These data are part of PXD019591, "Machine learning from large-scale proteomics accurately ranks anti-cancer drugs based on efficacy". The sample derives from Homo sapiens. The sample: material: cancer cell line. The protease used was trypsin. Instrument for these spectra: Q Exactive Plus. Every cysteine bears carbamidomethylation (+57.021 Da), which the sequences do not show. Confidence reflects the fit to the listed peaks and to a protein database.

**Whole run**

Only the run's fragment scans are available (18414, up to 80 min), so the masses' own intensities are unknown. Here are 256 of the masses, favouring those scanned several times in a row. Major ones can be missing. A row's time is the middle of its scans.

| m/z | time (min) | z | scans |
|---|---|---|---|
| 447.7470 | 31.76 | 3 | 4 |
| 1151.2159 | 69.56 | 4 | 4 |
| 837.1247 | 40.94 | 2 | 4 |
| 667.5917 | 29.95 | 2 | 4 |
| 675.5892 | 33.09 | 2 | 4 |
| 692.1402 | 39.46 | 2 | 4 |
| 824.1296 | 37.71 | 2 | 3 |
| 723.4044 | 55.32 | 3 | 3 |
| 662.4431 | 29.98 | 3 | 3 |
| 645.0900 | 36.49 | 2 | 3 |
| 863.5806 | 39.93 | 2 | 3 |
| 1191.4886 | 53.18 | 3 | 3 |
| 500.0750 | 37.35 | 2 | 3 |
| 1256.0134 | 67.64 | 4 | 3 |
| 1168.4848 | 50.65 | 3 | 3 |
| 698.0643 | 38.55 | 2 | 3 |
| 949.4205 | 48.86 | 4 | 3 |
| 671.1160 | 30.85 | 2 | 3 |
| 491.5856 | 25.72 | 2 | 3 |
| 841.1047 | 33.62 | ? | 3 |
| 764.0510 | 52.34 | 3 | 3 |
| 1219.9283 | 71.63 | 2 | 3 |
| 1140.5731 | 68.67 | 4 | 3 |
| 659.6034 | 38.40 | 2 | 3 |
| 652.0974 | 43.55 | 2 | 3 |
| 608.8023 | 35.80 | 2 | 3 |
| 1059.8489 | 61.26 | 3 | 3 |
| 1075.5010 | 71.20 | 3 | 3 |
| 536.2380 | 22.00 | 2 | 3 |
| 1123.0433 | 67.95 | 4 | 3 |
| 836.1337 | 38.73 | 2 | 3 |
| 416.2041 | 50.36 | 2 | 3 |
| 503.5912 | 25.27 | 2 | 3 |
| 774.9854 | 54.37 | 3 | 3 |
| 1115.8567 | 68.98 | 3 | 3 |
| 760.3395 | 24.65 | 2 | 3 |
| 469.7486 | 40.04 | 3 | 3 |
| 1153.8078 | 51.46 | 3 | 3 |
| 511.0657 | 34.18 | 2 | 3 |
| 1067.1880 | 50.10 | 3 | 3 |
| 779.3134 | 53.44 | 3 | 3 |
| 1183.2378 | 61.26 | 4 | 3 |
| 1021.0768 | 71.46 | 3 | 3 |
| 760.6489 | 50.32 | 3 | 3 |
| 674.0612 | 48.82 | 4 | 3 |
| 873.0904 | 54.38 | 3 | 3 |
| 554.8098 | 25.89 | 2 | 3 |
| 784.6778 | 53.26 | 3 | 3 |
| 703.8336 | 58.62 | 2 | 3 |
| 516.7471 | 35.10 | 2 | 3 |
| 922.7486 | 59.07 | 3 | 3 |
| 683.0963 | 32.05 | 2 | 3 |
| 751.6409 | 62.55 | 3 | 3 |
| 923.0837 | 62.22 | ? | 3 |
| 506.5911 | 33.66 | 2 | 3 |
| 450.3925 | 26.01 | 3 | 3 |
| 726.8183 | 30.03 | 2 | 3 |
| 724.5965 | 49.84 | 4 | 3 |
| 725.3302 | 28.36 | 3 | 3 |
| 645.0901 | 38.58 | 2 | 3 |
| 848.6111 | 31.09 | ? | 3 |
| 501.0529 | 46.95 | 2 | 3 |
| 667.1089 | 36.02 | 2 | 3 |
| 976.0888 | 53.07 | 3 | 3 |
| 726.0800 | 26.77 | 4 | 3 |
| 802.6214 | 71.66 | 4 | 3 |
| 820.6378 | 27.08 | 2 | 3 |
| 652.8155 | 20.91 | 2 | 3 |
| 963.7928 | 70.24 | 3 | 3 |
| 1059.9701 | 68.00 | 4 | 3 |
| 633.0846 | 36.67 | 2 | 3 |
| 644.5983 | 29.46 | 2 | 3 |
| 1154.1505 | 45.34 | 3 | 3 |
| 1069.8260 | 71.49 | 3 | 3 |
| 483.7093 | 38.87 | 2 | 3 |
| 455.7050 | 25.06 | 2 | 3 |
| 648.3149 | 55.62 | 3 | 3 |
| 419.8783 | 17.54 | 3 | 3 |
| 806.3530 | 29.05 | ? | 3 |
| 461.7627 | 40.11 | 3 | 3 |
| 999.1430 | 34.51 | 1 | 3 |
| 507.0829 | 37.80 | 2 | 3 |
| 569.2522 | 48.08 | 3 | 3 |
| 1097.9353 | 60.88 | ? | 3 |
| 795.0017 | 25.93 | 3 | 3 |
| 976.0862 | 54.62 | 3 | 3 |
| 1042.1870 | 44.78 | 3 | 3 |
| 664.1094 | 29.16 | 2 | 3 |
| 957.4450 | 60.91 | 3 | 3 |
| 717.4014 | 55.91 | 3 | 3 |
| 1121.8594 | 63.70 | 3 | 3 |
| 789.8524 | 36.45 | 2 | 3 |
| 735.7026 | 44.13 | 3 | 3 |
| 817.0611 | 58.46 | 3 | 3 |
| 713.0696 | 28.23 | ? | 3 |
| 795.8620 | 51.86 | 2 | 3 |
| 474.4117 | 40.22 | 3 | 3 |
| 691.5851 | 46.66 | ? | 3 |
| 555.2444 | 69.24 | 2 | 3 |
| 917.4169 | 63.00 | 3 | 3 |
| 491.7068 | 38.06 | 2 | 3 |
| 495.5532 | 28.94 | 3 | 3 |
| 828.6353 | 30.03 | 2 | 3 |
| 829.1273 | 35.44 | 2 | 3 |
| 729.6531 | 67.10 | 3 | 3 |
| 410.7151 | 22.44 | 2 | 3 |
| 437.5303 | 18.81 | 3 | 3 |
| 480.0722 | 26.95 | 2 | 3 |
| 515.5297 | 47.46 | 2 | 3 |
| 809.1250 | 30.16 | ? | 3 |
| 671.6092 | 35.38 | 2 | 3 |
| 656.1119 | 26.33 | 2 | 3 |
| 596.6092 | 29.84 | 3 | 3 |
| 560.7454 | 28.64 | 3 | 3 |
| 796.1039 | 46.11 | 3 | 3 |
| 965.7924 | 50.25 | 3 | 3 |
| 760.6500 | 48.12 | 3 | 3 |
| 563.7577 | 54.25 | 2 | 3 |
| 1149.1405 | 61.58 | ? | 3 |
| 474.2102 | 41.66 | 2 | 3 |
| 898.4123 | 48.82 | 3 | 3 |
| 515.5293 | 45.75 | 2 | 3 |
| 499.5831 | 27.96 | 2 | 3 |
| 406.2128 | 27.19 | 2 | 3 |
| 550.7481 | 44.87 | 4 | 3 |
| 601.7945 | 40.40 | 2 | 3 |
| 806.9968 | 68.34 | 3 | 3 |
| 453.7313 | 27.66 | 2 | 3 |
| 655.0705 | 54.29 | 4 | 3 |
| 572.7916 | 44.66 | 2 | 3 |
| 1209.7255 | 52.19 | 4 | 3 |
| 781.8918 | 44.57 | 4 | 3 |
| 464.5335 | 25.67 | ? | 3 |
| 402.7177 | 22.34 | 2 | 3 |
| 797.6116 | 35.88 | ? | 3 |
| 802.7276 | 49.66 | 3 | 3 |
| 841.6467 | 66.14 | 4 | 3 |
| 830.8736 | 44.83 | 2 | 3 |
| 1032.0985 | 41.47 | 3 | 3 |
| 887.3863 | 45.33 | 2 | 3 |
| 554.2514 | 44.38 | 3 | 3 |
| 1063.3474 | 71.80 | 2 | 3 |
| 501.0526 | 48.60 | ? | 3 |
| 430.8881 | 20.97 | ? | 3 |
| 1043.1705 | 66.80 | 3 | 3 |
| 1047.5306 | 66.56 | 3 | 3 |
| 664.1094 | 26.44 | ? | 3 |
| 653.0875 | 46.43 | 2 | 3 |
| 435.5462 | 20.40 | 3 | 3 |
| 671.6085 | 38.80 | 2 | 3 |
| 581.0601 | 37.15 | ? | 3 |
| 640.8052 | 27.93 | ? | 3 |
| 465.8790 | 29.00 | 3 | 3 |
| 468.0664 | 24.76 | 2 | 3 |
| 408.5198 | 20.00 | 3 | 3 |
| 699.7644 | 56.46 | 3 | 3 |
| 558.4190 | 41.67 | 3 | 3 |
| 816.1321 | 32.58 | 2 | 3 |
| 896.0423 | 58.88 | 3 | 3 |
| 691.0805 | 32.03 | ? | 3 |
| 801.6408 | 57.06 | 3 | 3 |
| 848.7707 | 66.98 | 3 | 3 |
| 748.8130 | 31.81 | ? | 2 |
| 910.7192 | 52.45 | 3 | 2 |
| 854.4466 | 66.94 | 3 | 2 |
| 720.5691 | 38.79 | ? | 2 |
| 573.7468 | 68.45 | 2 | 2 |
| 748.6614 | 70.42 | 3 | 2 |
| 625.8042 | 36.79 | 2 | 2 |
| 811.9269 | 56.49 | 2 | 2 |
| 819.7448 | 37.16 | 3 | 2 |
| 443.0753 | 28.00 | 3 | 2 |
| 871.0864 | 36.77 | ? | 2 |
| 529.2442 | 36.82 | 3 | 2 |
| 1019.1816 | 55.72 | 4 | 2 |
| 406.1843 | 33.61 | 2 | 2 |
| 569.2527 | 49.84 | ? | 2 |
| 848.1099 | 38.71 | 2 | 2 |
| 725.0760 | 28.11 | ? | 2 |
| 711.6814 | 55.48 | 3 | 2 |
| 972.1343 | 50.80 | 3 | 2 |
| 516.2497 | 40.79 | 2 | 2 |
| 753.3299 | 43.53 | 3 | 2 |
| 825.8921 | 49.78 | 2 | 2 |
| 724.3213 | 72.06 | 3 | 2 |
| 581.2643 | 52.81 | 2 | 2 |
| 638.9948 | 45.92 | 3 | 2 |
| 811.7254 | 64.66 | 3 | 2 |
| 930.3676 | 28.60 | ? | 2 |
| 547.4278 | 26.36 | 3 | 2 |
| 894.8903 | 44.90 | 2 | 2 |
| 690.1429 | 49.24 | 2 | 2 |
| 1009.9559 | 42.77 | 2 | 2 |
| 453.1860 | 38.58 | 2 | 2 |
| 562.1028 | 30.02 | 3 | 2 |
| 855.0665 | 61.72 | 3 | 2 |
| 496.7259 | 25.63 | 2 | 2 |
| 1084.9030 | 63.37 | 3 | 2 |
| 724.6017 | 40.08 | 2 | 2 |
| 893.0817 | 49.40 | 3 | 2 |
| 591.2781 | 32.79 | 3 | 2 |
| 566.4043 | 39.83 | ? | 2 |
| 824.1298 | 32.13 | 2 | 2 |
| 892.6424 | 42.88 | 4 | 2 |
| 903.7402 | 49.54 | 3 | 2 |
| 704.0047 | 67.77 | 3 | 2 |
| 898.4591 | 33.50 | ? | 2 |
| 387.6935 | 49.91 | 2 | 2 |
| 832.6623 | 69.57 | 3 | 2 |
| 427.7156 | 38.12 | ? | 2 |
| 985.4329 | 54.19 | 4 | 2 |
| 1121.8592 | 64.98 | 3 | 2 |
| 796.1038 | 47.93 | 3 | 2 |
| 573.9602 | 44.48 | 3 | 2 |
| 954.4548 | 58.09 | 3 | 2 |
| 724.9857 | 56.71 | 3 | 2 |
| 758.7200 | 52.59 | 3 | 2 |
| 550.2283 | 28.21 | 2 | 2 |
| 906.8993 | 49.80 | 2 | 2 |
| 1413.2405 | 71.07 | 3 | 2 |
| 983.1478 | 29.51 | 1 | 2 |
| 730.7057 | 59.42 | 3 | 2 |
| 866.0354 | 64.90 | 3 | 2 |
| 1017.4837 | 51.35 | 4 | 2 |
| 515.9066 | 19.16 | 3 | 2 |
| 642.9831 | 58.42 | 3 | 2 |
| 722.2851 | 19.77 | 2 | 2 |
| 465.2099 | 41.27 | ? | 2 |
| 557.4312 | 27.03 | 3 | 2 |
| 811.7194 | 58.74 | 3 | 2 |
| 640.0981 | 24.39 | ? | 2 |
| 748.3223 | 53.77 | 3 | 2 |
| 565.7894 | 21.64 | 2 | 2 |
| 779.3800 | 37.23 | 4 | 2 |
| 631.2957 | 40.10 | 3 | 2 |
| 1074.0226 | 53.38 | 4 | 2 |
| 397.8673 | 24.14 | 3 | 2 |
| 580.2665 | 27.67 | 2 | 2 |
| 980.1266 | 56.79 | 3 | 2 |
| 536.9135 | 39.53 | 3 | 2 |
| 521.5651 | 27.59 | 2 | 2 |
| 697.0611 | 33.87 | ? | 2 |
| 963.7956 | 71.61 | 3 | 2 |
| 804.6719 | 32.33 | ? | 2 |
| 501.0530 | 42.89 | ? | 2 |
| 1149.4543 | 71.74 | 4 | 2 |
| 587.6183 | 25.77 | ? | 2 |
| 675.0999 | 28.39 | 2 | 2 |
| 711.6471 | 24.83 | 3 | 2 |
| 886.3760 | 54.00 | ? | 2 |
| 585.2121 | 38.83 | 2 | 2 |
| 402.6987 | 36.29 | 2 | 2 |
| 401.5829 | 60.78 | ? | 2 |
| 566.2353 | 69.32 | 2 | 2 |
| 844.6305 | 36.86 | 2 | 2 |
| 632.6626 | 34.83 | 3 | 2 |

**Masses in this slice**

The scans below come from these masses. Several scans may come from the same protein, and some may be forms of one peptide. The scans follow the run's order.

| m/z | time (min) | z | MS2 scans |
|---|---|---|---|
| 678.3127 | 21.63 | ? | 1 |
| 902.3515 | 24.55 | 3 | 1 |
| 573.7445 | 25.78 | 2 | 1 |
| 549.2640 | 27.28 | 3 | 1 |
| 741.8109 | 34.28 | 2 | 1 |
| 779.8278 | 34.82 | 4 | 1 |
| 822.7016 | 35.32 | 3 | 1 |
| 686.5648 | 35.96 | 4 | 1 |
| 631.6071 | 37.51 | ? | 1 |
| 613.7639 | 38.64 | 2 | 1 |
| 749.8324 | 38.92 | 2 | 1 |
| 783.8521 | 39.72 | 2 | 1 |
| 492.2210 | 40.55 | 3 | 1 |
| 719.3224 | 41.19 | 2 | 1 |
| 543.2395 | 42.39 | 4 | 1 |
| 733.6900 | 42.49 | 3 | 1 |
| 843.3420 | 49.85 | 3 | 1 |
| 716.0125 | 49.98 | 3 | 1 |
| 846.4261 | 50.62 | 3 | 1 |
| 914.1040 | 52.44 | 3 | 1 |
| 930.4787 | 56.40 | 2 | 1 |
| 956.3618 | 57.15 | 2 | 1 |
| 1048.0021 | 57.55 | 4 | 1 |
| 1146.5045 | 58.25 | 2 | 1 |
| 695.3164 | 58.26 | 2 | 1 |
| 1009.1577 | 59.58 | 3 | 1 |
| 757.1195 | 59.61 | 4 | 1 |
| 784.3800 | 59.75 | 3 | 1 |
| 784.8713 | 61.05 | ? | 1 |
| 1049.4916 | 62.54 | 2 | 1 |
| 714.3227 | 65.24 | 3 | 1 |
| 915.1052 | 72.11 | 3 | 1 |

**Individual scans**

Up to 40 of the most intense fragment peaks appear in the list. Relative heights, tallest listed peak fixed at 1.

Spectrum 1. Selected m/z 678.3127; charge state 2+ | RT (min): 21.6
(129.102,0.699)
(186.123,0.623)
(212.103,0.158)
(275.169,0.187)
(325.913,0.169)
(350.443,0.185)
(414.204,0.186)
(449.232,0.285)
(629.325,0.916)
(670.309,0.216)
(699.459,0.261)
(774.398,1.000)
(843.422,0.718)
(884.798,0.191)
Call: GTAGKS(ph)PDLSSQK, 90%
From: 1-phosphatidylinositol 3-phosphate 5-kinase (PIKFYVE, Q9Y2I7)
Identified fragments:
774.40	y7
629.33	parent-H3PO4++
843.42	y8-H3PO4
129.10	y1-H2O
186.12	internal GK
449.23	y4
275.17	y2
212.10	b3-H2O

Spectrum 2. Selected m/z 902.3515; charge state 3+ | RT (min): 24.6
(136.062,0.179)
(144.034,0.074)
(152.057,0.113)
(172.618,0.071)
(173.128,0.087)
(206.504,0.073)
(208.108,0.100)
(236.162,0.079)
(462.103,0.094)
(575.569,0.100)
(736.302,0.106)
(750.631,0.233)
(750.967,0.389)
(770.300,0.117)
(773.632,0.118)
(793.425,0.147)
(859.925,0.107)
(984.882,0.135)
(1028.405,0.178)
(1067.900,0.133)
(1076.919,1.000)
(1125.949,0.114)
Call: no peptide assigned

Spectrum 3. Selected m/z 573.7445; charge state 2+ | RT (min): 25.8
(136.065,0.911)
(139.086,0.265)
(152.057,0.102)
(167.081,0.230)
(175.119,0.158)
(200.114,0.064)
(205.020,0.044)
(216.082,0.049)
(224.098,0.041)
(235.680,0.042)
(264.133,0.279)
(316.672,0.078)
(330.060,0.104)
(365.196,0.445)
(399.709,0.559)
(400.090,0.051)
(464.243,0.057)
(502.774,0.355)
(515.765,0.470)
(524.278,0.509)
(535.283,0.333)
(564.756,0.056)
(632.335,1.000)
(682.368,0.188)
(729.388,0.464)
Call: YSS(ph)PPASTTR, 90%; else YS(ph)SPPASTTR, 5%
The site of the modification is ambiguous.
From: Retinoblastoma-like protein 2 (RBL2, Q08999)
Identified fragments for the leading candidate:
632.34	y6
399.71	y8-H3PO4++
729.39	y7
365.20	y7++
535.28	y5
175.12	y1
316.67	y6++
464.24	y4
400.09	b3-H2O

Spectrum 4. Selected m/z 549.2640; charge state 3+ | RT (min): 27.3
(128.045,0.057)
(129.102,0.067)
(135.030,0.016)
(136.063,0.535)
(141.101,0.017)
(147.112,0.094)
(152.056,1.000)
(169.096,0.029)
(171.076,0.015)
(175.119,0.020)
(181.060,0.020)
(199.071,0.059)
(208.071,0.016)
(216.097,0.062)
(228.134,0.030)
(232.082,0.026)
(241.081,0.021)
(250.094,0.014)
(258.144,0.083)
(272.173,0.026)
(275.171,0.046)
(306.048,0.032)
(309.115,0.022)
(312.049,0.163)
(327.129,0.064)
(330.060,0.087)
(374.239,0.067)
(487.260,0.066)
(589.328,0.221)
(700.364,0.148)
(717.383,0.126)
Call: QSEENNNLQSQVQK, 90%
From: Isoform 3 of Retrotransposon-derived protein PEG10 (PEG10, Q86TG7-3) (or a close relative)
Identified fragments:
589.33	y5
700.36	y6-NH3
717.38	y6
147.11	y1
258.14	y2-NH3
374.24	y3
129.10	y1-H2O
327.13	b3-H2O
216.10	b2
199.07	b2-NH3
275.17	y2

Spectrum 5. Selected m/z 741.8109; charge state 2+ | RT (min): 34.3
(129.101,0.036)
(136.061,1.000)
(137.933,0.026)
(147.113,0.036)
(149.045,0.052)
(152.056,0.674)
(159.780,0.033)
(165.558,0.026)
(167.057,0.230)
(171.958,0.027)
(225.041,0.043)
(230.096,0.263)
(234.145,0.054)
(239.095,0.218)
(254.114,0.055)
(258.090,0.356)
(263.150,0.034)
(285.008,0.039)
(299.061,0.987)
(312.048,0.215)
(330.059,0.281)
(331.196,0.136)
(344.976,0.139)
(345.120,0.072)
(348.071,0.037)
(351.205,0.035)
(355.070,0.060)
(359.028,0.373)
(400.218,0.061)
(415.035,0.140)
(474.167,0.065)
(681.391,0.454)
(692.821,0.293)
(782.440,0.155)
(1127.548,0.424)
Call: PCSEETPAIS(ph)PSK, 98%
From: Isoform 2 of Deoxyuridine 5'-triphosphate nucleotidohydrolase, mitochondrial (DUT, P33316-2)
Identified fragments:
681.39	y7-H3PO4
1127.55	y11-H3PO4
258.09	b2
692.82	parent-H3PO4++
230.10	a2
782.44	y8-H3PO4
331.20	y3
345.12	b3
474.17	b4
400.22	y4-H3PO4
234.15	y2
129.10	y1-H2O
147.11	y1

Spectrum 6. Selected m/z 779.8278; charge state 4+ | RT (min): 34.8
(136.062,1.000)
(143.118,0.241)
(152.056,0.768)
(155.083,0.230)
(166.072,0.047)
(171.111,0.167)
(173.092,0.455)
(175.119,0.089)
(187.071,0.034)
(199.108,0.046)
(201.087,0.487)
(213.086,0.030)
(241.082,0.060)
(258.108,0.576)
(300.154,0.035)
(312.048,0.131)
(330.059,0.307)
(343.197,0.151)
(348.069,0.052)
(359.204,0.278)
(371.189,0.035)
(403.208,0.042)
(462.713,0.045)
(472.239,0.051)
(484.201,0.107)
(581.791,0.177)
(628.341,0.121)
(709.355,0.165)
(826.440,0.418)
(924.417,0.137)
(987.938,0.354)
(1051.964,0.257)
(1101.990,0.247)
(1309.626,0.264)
Call: AEGLEEADTGASGCHSHPEEQPTSIS(ph)PSR, 70%; else AEGLEEADTGASGCHSHPEEQPTS(ph)ISPSR, 20%
The site of the modification is ambiguous.
From: Melanophilin (MLPH, Q9BV36)
Identified fragments for the leading candidate:
258.11	b3
201.09	b2
173.09	a2
826.44	y8-H3PO4
987.94	y18-H3PO4++
359.20	y3
1309.63	y12-H3PO4
1051.96	y20-H3PO4++
143.12	internal GL-CO
171.11	internal GL
343.20	a4
924.42	y8
628.34	y6-H3PO4
484.20	internal PEEQ
175.12	y1
199.11	internal PT
462.71	y8++
371.19	b4
300.15	internal EGL
187.07	internal EG

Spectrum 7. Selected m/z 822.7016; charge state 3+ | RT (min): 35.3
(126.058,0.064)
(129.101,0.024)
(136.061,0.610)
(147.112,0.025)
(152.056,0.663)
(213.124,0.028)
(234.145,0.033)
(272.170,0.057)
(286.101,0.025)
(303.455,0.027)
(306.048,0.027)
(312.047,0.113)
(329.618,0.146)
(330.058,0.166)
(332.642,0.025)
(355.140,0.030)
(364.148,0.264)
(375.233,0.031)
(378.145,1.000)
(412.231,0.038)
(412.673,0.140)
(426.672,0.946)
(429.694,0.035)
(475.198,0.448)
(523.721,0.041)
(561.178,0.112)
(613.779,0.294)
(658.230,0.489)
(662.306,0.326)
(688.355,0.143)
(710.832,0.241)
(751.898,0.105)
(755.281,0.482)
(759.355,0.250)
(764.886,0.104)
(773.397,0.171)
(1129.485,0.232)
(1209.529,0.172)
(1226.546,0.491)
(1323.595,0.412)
Call: MGPDCPPPPPPPPPNNNNNNNSK, 90%
From: Isoform 3 of Retrotransposon-derived protein PEG10 (PEG10, Q86TG7-3)
Identified fragments:
1226.55	y11
658.23	b6
755.28	b7
1323.60	y12
662.31	y12++
613.78	y11++
759.36	y14++
710.83	y13++
1129.49	y10
1209.53	y11-NH3
561.18	b5
234.15	y2
355.14	internal CPP
147.11	y1
129.10	y1-H2O

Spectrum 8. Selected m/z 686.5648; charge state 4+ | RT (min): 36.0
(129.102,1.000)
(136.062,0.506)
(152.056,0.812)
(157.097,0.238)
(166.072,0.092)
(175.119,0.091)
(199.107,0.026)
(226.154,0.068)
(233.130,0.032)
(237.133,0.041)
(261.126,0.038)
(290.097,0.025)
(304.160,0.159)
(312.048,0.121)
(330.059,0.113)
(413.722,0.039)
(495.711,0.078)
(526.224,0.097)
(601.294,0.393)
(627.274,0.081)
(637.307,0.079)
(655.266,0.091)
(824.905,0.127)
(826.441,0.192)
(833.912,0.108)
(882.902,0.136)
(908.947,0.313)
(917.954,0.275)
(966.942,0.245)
Call: GVESSDVHPAPTVQQMSS(ph)PKPAEER, 65%; else GVESSDVHPAPTVQQMS(ph)SPKPAEER, 15%; else GVESSDVHPAPT(ph)VQQMSSPKPAEER, 5%
The site of the modification is ambiguous.
From: RNA-binding protein 20 (RBM20, Q5T481)
Identified fragments for the leading candidate:
129.10	a2
601.29	y5
917.95	y17-H3PO4++
966.94	y17++
157.10	b2
826.44	y7
304.16	y2
882.90	y15++
833.91	y15-H3PO4++
175.12	y1
226.15	internal PK
237.13	internal VH
413.72	y7++
199.11	internal PT
290.10	internal SSD

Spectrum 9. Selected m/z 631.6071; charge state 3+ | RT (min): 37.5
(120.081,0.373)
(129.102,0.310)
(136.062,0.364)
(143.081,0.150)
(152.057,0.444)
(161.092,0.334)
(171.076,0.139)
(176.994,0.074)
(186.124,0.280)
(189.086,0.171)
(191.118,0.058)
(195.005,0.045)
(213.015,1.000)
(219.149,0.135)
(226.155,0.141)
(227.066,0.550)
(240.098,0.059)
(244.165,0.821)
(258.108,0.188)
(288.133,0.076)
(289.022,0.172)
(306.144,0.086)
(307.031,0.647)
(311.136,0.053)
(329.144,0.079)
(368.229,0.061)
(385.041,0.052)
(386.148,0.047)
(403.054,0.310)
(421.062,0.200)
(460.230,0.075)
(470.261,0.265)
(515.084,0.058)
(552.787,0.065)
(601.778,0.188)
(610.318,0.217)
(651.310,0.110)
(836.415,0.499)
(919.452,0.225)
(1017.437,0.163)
Call: TSSAFVGKT(ph)PEAS(ph)PEPK, 99%
From: 26S proteasome non-ATPase regulatory subunit 1 (PSMD1, Q99460)
Identified fragments:
244.17	y2
836.42	y8-H3PO4
120.08	Imm-F
161.09	a2
129.10	y1-H2O
470.26	y4
610.32	y6-H3PO4
258.11	b3-H2O
601.78	y11-H3PO4++
189.09	b2
1017.44	y9-H3PO4
226.16	y2-H2O
171.08	b2-H2O
651.31	y12-H3PO4++
306.14	internal SAF
329.14	b4-H2O
288.13	internal SAF-H2O

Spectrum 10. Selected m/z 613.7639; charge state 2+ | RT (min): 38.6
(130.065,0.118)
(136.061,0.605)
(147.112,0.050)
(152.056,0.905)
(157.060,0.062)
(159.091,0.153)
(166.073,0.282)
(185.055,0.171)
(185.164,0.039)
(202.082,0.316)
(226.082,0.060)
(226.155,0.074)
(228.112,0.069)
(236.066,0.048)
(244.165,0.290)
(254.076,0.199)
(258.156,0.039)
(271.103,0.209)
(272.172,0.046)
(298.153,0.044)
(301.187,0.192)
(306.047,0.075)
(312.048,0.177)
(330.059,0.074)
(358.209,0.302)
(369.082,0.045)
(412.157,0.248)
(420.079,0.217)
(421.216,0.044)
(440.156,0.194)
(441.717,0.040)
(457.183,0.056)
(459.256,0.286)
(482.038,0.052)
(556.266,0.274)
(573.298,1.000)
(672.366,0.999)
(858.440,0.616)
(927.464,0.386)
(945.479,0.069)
Call: SNS(ph)WVNTGGPK, 95%
From: Dedicator of cytokinesis protein 7 (DOCK7, Q96N67)
Identified fragments:
573.30	y6
672.37	y7
858.44	y8
927.46	y9-H3PO4
202.08	b2
358.21	y4
244.17	y2
459.26	y5
271.10	b3-H3PO4
301.19	y3
185.06	b2-NH3
159.09	Imm-W
226.16	y2-H2O
457.18	b4-H3PO4
147.11	y1
369.08	b3
421.22	y8-NH3++

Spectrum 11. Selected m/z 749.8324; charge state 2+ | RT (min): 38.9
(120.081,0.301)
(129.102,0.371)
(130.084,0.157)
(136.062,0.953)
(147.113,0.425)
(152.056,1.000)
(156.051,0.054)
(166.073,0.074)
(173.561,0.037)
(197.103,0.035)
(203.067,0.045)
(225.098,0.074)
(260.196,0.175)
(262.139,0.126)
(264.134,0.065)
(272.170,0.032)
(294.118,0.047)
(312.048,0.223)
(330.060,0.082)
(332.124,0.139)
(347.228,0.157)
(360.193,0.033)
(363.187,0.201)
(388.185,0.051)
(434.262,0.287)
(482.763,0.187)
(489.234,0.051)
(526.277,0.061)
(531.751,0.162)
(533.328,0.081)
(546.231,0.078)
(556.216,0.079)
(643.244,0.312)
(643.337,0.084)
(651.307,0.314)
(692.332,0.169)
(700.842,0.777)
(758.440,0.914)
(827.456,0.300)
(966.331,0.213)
Call: DSFSHS(ph)PGAVSSLK, 99%
From: WD repeat and coiled-coil-containing protein (WDCP, Q9H6R7)
Identified fragments:
758.44	y8
700.84	parent-H3PO4++
147.11	y1
129.10	y1-H2O
643.24	b6-H3PO4
120.08	Imm-F
827.46	y9-H3PO4
434.26	y4
966.33	b9
482.76	y10-H3PO4++
260.20	y2
531.75	y10++
347.23	y3
130.08	y1-NH3
332.12	b3-H2O
643.34	y13-H3PO4++
533.33	y5
556.22	b5-H2O
225.10	internal SH
526.28	y11-H3PO4++
203.07	b2
197.10	internal SH-CO

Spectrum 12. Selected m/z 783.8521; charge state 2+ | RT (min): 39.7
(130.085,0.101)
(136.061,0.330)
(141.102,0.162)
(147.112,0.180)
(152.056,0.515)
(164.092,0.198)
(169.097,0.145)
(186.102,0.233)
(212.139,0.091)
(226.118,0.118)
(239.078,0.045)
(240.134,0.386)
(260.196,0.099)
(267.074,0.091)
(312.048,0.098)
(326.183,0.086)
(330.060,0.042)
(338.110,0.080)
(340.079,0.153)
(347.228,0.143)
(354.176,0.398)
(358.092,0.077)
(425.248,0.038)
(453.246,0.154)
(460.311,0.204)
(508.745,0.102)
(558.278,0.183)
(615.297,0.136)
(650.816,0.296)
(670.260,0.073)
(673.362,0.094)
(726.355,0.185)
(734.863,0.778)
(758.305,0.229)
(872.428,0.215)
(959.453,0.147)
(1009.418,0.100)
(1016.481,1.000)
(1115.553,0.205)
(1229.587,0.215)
Call: S(ph)VANVGSHCDLSLK, 99%
From: Filamin-A (FLNA, P21333)
Identified fragments:
1016.48	y9
734.86	parent-H3PO4++
354.18	b4-H3PO4
240.13	b3-H3PO4
650.82	y12++
872.43	y7
1229.59	y11
1115.55	y10
460.31	y4
558.28	y10++
147.11	y1
453.25	b5-H3PO4
959.45	y8
169.10	b2-H3PO4
347.23	y3
615.30	y11++
508.75	y9++
130.09	y1-NH3
1009.42	b10-H3PO4
260.20	y2
267.07	b2
338.11	b3
239.08	a2

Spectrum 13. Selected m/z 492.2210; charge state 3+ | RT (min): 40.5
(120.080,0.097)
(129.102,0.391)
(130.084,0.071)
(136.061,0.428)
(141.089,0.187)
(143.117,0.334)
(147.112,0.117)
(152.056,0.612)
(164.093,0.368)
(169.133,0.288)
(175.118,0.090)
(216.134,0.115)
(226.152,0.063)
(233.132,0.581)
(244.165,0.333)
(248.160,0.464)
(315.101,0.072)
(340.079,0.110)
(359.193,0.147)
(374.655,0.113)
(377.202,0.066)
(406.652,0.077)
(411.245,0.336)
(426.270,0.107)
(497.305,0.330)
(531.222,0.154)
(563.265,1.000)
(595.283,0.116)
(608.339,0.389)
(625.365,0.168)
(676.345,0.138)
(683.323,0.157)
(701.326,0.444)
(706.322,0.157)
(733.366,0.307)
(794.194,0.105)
Call: SKS(ph)MDLGIADETK, 80%; else S(ph)KSMDLGIADETK, 20%
The site of the modification is ambiguous.
From: Partitioning defective 3 homolog (PARD3, Q8TEW0)
Identified fragments for the leading candidate:
563.27	y5
248.16	y2
701.33	b7-H3PO4
129.10	y1-H2O
733.37	y7
531.22	b5-H3PO4
359.19	y3-H2O
676.35	y6
147.11	y1
216.13	b2
315.10	b5++
130.08	y1-NH3
377.20	y3

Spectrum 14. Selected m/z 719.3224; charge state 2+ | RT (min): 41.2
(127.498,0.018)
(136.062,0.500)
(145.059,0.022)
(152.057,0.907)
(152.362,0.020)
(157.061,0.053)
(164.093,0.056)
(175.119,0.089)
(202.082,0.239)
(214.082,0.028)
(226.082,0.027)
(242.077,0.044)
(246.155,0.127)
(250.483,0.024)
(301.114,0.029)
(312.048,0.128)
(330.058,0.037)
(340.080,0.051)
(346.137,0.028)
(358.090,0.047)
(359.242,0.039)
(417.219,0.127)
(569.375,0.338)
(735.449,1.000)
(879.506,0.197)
Call: NSGSDGSPS(ph)PLLAR, 99%
From: Nck-associated protein 5-like (NCKAP5L, Q9HCH0)
Identified fragments:
735.45	y7-H3PO4
569.38	y5
202.08	b2
879.51	y9-H3PO4
246.16	y2
417.22	y7++
175.12	y1
242.08	b3-NH3
359.24	y3
346.14	b4
145.06	internal SG

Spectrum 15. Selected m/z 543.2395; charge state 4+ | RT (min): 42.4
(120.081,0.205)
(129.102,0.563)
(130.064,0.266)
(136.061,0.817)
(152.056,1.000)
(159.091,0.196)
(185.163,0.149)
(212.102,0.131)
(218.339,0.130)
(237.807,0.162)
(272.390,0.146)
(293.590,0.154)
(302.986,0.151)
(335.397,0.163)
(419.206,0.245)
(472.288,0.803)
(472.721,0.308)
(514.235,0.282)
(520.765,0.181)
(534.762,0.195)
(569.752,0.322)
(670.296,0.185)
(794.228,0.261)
Call: KLSSWDQAET(ph)PGHT(ph)PSLR, 50%
From: Splicing factor 3B subunit 1 (SF3B1, O75533), if the peptide is right
Identified fragments:
472.29	y4
472.72	y8++
514.24	y9-H3PO4++
159.09	Imm-W

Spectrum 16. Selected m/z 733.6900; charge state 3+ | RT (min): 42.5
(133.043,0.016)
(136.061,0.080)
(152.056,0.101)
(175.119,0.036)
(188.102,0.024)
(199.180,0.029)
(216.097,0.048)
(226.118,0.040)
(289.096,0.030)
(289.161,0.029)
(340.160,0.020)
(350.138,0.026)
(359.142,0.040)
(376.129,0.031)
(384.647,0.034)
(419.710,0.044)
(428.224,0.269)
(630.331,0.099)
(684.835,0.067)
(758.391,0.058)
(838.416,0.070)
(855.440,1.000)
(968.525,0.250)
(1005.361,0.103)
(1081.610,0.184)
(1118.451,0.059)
Call: NTNDANSCQIIIPQNQVNR, 99%
From: Rab GDP dissociation inhibitor beta (GDI2, P50395) (or a close relative)
Identified fragments:
855.44	y7
428.22	y7++
968.53	y8
1081.61	y9
1005.36	b9
630.33	y5
838.42	y7-NH3
1118.45	b10
758.39	y6
216.10	b2
419.71	y7-NH3++
226.12	internal PQ
175.12	y1
376.13	internal SCQ
289.10	internal CQ
289.16	y2
188.10	a2
340.16	internal PQN
133.04	Imm-C(cam)

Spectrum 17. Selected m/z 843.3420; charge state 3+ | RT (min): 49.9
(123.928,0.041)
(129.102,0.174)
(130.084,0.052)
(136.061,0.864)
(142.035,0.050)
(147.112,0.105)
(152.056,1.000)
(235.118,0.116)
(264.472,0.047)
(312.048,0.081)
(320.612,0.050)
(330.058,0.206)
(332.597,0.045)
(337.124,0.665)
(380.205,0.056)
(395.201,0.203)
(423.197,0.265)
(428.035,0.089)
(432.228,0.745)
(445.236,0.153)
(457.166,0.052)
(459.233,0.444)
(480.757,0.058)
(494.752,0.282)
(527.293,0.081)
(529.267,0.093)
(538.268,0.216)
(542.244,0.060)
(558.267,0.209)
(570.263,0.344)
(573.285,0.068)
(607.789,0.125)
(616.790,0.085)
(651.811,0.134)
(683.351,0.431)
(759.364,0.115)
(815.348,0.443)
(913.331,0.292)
Call: DGLHFLPHASSSAQS(ph)PCGS(ph)PGMK, 45%; else DGLHFLPHASS(ph)SAQSPCGS(ph)PGMK, 20%; else DGLHFLPHASSS(ph)AQSPCGS(ph)PGMK, 20%
The site of the modification is ambiguous.
From: Girdin (CCDC88A, Q3V6T2)
Identified fragments for the leading candidate:
432.23	y4
459.23	b8++
815.35	y8-H3PO4
683.35	b6
570.26	b5
913.33	y8
494.75	b9++
423.20	b4
538.27	b10++
558.27	y6-H3PO4
395.20	a4
129.10	y1-H2O
651.81	b13-H2O++
235.12	internal PH
759.36	b15-H3PO4++
147.11	y1
529.27	b10-H2O++
457.17	y8++
130.08	y1-NH3

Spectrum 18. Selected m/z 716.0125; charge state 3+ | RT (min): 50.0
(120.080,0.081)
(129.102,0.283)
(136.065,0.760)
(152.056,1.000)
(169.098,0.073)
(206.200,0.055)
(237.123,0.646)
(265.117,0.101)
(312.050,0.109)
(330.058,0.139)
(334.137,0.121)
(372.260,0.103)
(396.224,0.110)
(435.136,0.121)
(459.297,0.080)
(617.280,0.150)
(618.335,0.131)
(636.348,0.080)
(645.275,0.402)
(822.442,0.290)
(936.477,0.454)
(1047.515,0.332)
Call: TYS(ph)APAINAIQGGSFESPKK, 80%; else T(ph)YSAPAINAIQGGSFESPKK, 10%
The site of the modification is ambiguous.
From: Oxysterol-binding protein-related protein 3 (OSBPL3, Q9H4L5)
Identified fragments for the leading candidate:
237.12	a2
936.48	y9
1047.52	y10-NH3
822.44	y7
129.10	y1-H2O
334.14	b3-H3PO4
396.22	internal PAIN
372.26	y3
265.12	b2
120.08	Imm-F
459.30	y4

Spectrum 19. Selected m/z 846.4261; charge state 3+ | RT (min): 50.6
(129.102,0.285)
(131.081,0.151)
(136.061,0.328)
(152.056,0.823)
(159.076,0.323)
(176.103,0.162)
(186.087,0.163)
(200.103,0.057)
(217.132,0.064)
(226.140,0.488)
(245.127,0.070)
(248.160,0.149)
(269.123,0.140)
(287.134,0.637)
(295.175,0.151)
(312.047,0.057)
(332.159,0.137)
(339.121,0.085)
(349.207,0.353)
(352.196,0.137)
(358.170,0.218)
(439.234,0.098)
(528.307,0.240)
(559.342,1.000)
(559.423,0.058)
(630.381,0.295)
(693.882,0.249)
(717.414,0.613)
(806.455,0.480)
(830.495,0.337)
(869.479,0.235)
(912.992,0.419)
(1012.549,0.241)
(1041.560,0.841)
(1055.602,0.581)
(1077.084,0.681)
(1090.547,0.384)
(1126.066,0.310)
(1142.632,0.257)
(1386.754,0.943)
Call: TGQAGSLSGS(ph)PKPFSPQLSAPITTK, 95%
From: MYND-type zinc finger-containing chromatin reader ZMYND8 (ZMYND8, Q9ULU4)
Identified fragments:
559.34	y5
1386.75	y13
1041.56	y21-H3PO4++
1077.08	y22-H3PO4++
287.13	b3
717.41	y7
1055.60	y10
806.46	y15++
912.99	y18-H3PO4++
1090.55	y21++
349.21	y3
830.50	y8
159.08	b2
1126.07	y22++
630.38	y6
129.10	y1-H2O
1142.63	y11
693.88	y13++
528.31	y10++
869.48	y17-H3PO4++
358.17	b4
186.09	internal GQ
131.08	a2
248.16	y2
269.12	b3-H2O
332.16	internal PFS
245.13	internal PF
217.13	internal PF-CO
200.10	internal QA

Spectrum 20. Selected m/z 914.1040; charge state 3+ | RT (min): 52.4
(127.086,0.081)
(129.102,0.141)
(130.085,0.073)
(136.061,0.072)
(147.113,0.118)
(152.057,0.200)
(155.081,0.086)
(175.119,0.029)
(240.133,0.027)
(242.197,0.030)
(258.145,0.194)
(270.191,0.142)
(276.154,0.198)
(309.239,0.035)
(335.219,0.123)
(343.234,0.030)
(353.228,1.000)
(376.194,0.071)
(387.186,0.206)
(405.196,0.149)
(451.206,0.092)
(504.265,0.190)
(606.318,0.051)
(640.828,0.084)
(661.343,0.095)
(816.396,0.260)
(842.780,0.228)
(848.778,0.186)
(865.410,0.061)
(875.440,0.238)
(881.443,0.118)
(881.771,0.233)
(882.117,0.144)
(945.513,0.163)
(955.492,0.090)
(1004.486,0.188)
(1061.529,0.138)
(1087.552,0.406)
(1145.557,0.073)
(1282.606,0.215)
Call: RIT(ph)PLSLQTQGSS(ph)HETLNIVEEK, 55%; else RIT(ph)PLSLQTQGS(ph)SHETLNIVEEK, 15%; else RIT(ph)PLS(ph)LQTQGSSHETLNIVEEK, 10%; else RIT(ph)PLSLQT(ph)QGSSHETLNIVEEK, 10%
The site of the modification is ambiguous.
From: Band 4.1-like protein 2 (EPB41L2, O43491)
Identified fragments for the leading candidate:
353.23	b3-H3PO4
881.77	parent-H3PO4+++ M+1
387.19	y3-H2O
276.15	y2
258.15	y2-H2O
504.27	y4
945.51	y8
405.20	y3
270.19	b2
129.10	y1-H2O
147.11	y1
881.44	parent-H3PO4+++
661.34	b5
451.21	b3
640.83	y11-H3PO4++
127.09	b2-NH3++
130.09	y1-NH3
1145.56	y20++
606.32	y10++
242.20	a2

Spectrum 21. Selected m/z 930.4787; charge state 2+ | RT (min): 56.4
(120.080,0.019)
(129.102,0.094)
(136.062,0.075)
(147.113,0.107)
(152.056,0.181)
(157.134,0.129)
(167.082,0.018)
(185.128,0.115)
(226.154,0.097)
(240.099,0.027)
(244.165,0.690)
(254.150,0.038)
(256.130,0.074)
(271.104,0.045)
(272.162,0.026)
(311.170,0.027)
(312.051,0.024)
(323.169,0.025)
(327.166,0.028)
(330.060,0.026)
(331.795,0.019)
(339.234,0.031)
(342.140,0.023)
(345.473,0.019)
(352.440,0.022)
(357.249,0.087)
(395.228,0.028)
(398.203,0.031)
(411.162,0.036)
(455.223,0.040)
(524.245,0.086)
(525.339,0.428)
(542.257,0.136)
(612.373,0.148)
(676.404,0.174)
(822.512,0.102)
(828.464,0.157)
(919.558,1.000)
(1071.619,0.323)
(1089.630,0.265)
Call: ALSSGGSITS(ph)PPLSPALPK, 80%; else ALSSGGSIT(ph)SPPLSPALPK, 15%
The site of the modification is ambiguous.
From: GRB10-interacting GYF protein 2 (GIGYF2, Q6Y7W6)
Identified fragments for the leading candidate:
919.56	y9
244.17	y2
525.34	y5
1089.63	y11-H3PO4
612.37	y6
542.26	b7-H2O
157.13	a2
185.13	b2
147.11	y1
822.51	y8
226.15	y2-H2O
129.10	y1-H2O
357.25	y3
256.13	internal SPA
455.22	b6-H2O
254.15	b3-H2O
398.20	b5-H2O
395.23	internal PPLS
272.16	b3

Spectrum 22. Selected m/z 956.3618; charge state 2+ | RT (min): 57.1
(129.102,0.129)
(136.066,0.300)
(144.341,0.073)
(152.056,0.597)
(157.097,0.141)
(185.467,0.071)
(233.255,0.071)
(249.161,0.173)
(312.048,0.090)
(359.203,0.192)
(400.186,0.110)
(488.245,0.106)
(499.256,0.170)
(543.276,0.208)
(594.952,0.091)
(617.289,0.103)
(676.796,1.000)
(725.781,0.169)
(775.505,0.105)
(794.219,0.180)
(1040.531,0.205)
Call: YLS(ph)PGWGS(ph)ASEEEPSR, 25%; else YLS(ph)PGWGSAS(ph)EEEPSR, 20%; else YLSPGWGS(ph)AS(ph)EEEPSR, 15%
The site of the modification is ambiguous.
From: La-related protein 6 (LARP6, Q9BRS8), if the peptide is right
Identified fragments for the leading candidate:
359.20	y3
249.16	a2
725.78	y13-H2O++
488.25	y4
617.29	y5

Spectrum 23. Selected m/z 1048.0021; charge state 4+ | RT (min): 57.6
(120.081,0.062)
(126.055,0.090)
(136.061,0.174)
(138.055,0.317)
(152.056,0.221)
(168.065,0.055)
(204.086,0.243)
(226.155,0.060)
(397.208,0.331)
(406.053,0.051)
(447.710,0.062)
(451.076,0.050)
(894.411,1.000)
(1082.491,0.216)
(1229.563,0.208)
Call: none found

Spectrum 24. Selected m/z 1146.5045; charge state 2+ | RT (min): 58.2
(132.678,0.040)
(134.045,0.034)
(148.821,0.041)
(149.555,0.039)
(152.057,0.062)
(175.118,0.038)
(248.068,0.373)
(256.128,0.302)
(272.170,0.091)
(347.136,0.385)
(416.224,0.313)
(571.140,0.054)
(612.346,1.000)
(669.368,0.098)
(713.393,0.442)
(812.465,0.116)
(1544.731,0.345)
Call: SCVVGFSSLSS(ph)CEVTPVGSPR, 35%; else SCVVGFSSLS(ph)SCEVTPVGSPR, 30%; else SCVVGFSS(ph)LSSCEVTPVGSPR, 20%; else SCVVGFS(ph)SLSSCEVTPVGSPR, 10%
The site of the modification is ambiguous.
From: Keratin, type II cytoskeletal 80 (KRT80, Q6KB66) (or a close relative), a common contaminant
Identified fragments for the leading candidate:
612.35	y6
713.39	y7
347.14	b3
248.07	b2
1544.73	y15-H3PO4
416.22	y4
812.47	y8
272.17	y2
175.12	y1

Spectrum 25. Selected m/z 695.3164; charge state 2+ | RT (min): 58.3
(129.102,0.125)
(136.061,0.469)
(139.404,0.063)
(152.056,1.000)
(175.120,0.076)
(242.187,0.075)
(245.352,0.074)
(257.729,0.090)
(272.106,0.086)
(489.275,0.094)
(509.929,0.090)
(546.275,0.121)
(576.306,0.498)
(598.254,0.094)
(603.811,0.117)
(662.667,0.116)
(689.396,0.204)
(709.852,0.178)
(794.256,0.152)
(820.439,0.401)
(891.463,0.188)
Call: LSS(ph)MAMISGLSGR, 75%; else LS(ph)SMAMISGLSGR, 25%
The site of the modification is ambiguous.
From: Myosin light chain kinase, smooth muscle (MYLK, Q15746)
Identified fragments for the leading candidate:
576.31	y6
820.44	y8
689.40	y7
891.46	y9
546.28	y11-H3PO4++
489.28	y5
175.12	y1

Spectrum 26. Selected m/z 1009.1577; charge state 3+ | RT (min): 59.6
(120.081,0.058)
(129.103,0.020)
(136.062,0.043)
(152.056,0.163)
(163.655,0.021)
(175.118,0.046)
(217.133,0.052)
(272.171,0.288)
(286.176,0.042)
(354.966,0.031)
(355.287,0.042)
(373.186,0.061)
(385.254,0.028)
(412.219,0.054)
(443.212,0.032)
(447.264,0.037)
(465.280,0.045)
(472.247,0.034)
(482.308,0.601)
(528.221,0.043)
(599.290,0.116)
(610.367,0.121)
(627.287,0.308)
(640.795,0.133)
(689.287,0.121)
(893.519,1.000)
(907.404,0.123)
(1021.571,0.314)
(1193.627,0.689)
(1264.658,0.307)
Call: FGGEHVPNS(ph)PFQVTALAGDQPSVQPPLR, 85%
From: Filamin-A (FLNA, P21333)
Identified fragments:
893.52	y8
1193.63	y11
482.31	y4
1021.57	y9
627.29	b6
1264.66	y12
907.40	b9-H3PO4
610.37	y5
689.29	b12++
599.29	a6
373.19	internal PFQ
120.08	Imm-F
412.22	internal QPSV
175.12	y1
465.28	y4-NH3
528.22	b5
286.18	internal TAL
447.26	y8++
385.25	y3

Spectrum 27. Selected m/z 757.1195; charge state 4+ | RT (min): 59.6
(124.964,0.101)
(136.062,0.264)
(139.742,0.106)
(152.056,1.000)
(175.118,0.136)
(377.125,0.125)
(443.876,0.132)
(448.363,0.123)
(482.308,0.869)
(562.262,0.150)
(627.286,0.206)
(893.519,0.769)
Same neutral mass as scan 26, in a different charge state and at about the same time. The peaks in common include scan 26's b6, y1, y4 and y8.
Call: FGGEHVPNS(ph)PFQVTALAGDQPSVQPPLR, 55%
From: Filamin-A (FLNA, P21333), if the peptide is right
Identified fragments:
482.31	y4
893.52	y8
627.29	b6
175.12	y1

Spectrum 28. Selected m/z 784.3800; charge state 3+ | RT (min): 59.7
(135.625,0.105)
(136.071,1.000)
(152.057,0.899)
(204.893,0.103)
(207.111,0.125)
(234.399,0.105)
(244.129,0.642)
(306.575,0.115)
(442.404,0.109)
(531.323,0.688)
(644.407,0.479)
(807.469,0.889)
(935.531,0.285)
Call: YAGALRAS(ph)GEMASAQYITAALR, 30%; else YAGALRASGEMAS(ph)AQYITAALR, 25%; else Y(ph)AGALRASGEMASAQYITAALR, 10%
The site of the modification is ambiguous.
From: Ubiquitin carboxyl-terminal hydrolase 14 (USP14, P54578), if the peptide is right
Identified fragments for the leading candidate:
807.47	y7
531.32	y5
244.13	internal TAA
644.41	y6
935.53	y8
207.11	a2

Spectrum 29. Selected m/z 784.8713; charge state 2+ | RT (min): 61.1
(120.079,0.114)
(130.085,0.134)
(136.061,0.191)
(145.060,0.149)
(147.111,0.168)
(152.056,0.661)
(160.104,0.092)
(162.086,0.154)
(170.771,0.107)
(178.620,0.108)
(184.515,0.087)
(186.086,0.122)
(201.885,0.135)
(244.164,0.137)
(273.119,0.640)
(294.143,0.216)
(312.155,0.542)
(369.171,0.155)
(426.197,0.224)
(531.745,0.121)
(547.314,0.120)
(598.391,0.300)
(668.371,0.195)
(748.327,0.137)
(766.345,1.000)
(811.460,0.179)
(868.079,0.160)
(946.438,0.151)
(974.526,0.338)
Call: (pyro)-QISGQYSGS(ph)PQLLK, 65%; else (pyro)-QISGQYS(ph)GSPQLLK, 25%
The site of the modification is ambiguous.
From: Dedicator of cytokinesis protein 7 (DOCK7, Q96N67)
Identified fragments for the leading candidate:
273.12	internal SGQ
312.16	b3
974.53	y9-H3PO4
598.39	y5
294.14	b3-H2O
811.46	y8-H3PO4
147.11	y1
369.17	b4
130.09	y1-NH3

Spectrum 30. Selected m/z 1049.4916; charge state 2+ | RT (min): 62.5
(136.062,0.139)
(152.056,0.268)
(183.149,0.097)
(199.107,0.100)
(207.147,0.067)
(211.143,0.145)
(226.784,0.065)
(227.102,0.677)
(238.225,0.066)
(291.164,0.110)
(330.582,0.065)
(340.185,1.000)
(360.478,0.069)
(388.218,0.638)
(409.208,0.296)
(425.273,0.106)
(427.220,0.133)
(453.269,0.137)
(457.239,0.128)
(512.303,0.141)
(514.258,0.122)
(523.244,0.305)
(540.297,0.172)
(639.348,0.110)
Call: IPEISIQDM(ox)TAQVTS(ph)PSGK, 85%
From: Filamin-A (FLNA, P21333)
Identified fragments:
340.19	b3
227.10	internal PE
388.22	y4
540.30	b5
211.14	b2
512.30	a5
453.27	b4
427.22	internal PEIS
457.24	y5-H3PO4
291.16	y3
425.27	a4
199.11	internal PE-CO
183.15	a2

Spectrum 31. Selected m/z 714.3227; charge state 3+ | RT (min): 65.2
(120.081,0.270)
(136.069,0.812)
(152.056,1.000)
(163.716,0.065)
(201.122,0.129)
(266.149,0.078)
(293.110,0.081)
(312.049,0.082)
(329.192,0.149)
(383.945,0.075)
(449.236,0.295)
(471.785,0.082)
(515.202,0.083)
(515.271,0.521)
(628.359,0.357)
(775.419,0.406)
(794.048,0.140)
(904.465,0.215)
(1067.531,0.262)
Call: EVPHSS(ph)PPYYEFLWGPR, 65%; else EVPHS(ph)SPPYYEFLWGPR, 15%; else EVPHSSPPY(ph)YEFLWGPR, 10%
The site of the modification is ambiguous.
From: Melanoma-associated antigen C2 (MAGEC2, Q9UBF1)
Identified fragments for the leading candidate:
515.27	y4
775.42	y6
628.36	y5
120.08	Imm-F
1067.53	y8
904.47	y7
329.19	y3
201.12	a2
293.11	internal YE

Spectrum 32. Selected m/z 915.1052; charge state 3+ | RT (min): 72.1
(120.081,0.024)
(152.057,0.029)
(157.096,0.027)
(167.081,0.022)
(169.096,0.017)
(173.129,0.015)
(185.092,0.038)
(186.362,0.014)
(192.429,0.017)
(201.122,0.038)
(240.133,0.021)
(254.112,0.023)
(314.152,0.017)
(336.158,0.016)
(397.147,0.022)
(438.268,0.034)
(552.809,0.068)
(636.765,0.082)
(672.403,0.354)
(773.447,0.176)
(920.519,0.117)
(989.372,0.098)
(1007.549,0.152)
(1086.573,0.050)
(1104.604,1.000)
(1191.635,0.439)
Call: GNSSS(ph)PAPAASITSMLSPSFTPTSVIR, 35%; else GNSS(ph)SPAPAASITSMLSPSFTPTSVIR, 10%; else GNS(ph)SSPAPAASITSMLSPSFTPTSVIR, 10%
The site of the modification is ambiguous.
From: Eukaryotic translation initiation factor 4E transporter (EIF4ENIF1, Q9NRA8), if the peptide is right
Identified fragments for the leading candidate:
1104.60	y10
1191.64	y11
672.40	y6
773.45	y7
1007.55	y9
920.52	y8
989.37	b11-H2O
552.81	y10++
185.09	internal SP
201.12	internal SI
157.10	internal SP-CO
120.08	Imm-F
167.08	internal SP-H2O
240.13	internal APA
169.10	internal PA
336.16	internal SFT
173.13	internal SI-CO

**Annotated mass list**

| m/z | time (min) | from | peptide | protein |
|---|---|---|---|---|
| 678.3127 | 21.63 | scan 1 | GTAGKS(ph)PDLSSQK | PIKFYVE |
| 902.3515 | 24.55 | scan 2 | unknown | - |
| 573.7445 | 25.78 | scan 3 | YSS(ph)PPASTTR (site uncertain) | RBL2 |
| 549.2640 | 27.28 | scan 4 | QSEENNNLQSQVQK | PEG10 (or a close relative) |
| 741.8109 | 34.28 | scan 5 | PCSEETPAIS(ph)PSK | DUT |
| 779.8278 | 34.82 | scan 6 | AEGLEEADTGASGCHSHPEEQPTSIS(ph)PSR (site uncertain) | MLPH |
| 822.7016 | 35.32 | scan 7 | MGPDCPPPPPPPPPNNNNNNNSK | PEG10 |
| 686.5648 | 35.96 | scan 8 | GVESSDVHPAPTVQQMSS(ph)PKPAEER (site uncertain) | RBM20 |
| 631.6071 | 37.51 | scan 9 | TSSAFVGKT(ph)PEAS(ph)PEPK | PSMD1 |
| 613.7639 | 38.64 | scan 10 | SNS(ph)WVNTGGPK | DOCK7 |
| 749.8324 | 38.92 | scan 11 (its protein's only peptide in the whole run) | DSFSHS(ph)PGAVSSLK | WDCP (rests on one peptide) |
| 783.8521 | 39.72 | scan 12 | S(ph)VANVGSHCDLSLK | FLNA |
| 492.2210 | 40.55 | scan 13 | SKS(ph)MDLGIADETK (site uncertain) | PARD3 |
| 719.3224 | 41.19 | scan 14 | NSGSDGSPS(ph)PLLAR | NCKAP5L |
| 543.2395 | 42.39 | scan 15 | KLSSWDQAET(ph)PGHT(ph)PSLR (uncertain) | SF3B1, if the peptide is right |
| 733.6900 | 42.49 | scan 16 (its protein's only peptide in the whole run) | NTNDANSCQIIIPQNQVNR | GDI2 (or a close relative) (rests on one peptide) |
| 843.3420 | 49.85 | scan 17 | DGLHFLPHASSSAQS(ph)PCGS(ph)PGMK (site uncertain) | CCDC88A |
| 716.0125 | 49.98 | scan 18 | TYS(ph)APAINAIQGGSFESPKK (site uncertain) | OSBPL3 |
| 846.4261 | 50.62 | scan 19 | TGQAGSLSGS(ph)PKPFSPQLSAPITTK | ZMYND8 |
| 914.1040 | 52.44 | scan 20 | RIT(ph)PLSLQTQGSS(ph)HETLNIVEEK (site uncertain) | EPB41L2 |
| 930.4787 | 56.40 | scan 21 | ALSSGGSITS(ph)PPLSPALPK (site uncertain) | GIGYF2 |
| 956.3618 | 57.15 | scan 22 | YLS(ph)PGWGS(ph)ASEEEPSR (only a guess) | LARP6, if the peptide is right |
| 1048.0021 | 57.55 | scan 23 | unknown | - |
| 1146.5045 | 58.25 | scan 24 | SCVVGFSSLSS(ph)CEVTPVGSPR (site uncertain) | KRT80 (or a close relative), a contaminant |
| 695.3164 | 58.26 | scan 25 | LSS(ph)MAMISGLSGR (site uncertain) | MYLK |
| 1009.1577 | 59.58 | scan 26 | FGGEHVPNS(ph)PFQVTALAGDQPSVQPPLR | FLNA |
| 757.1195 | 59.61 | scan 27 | FGGEHVPNS(ph)PFQVTALAGDQPSVQPPLR (uncertain) | FLNA, if the peptide is right |
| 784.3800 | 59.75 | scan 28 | YAGALRAS(ph)GEMASAQYITAALR (only a guess) | USP14, if the peptide is right |
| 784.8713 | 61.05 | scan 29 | (pyro)-QISGQYSGS(ph)PQLLK (site uncertain) | DOCK7 |
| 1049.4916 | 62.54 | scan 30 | IPEISIQDM(ox)TAQVTS(ph)PSGK | FLNA |
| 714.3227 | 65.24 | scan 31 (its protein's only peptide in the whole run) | EVPHSS(ph)PPYYEFLWGPR (site uncertain) | MAGEC2 (rests on one peptide) |
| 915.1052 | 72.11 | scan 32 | GNSSS(ph)PAPAASITSMLSPSFTPTSVIR (only a guess) | EIF4ENIF1, if the peptide is right |

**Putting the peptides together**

- Scans 4 and 7: 2 peptides of Isoform 3 of Retrotransposon-derived protein PEG10 (PEG10, Q86TG7-3). These scans cover residues 1-23 and 57-70 of its 359 residues. 1 of the peptides could also come from a close relative.
- Scans 10 and 29: 2 peptides of Dedicator of cytokinesis protein 7 (DOCK7, Q96N67). These scans cover residues 22-35 and 927-937 of its 2140 residues.
- Scans 12, 26 and 30: 3 peptides of Filamin-A (FLNA, P21333). These scans cover residues 1726-1753 and 2152-2184 of its 2647 residues. Scan 27 may belong here too.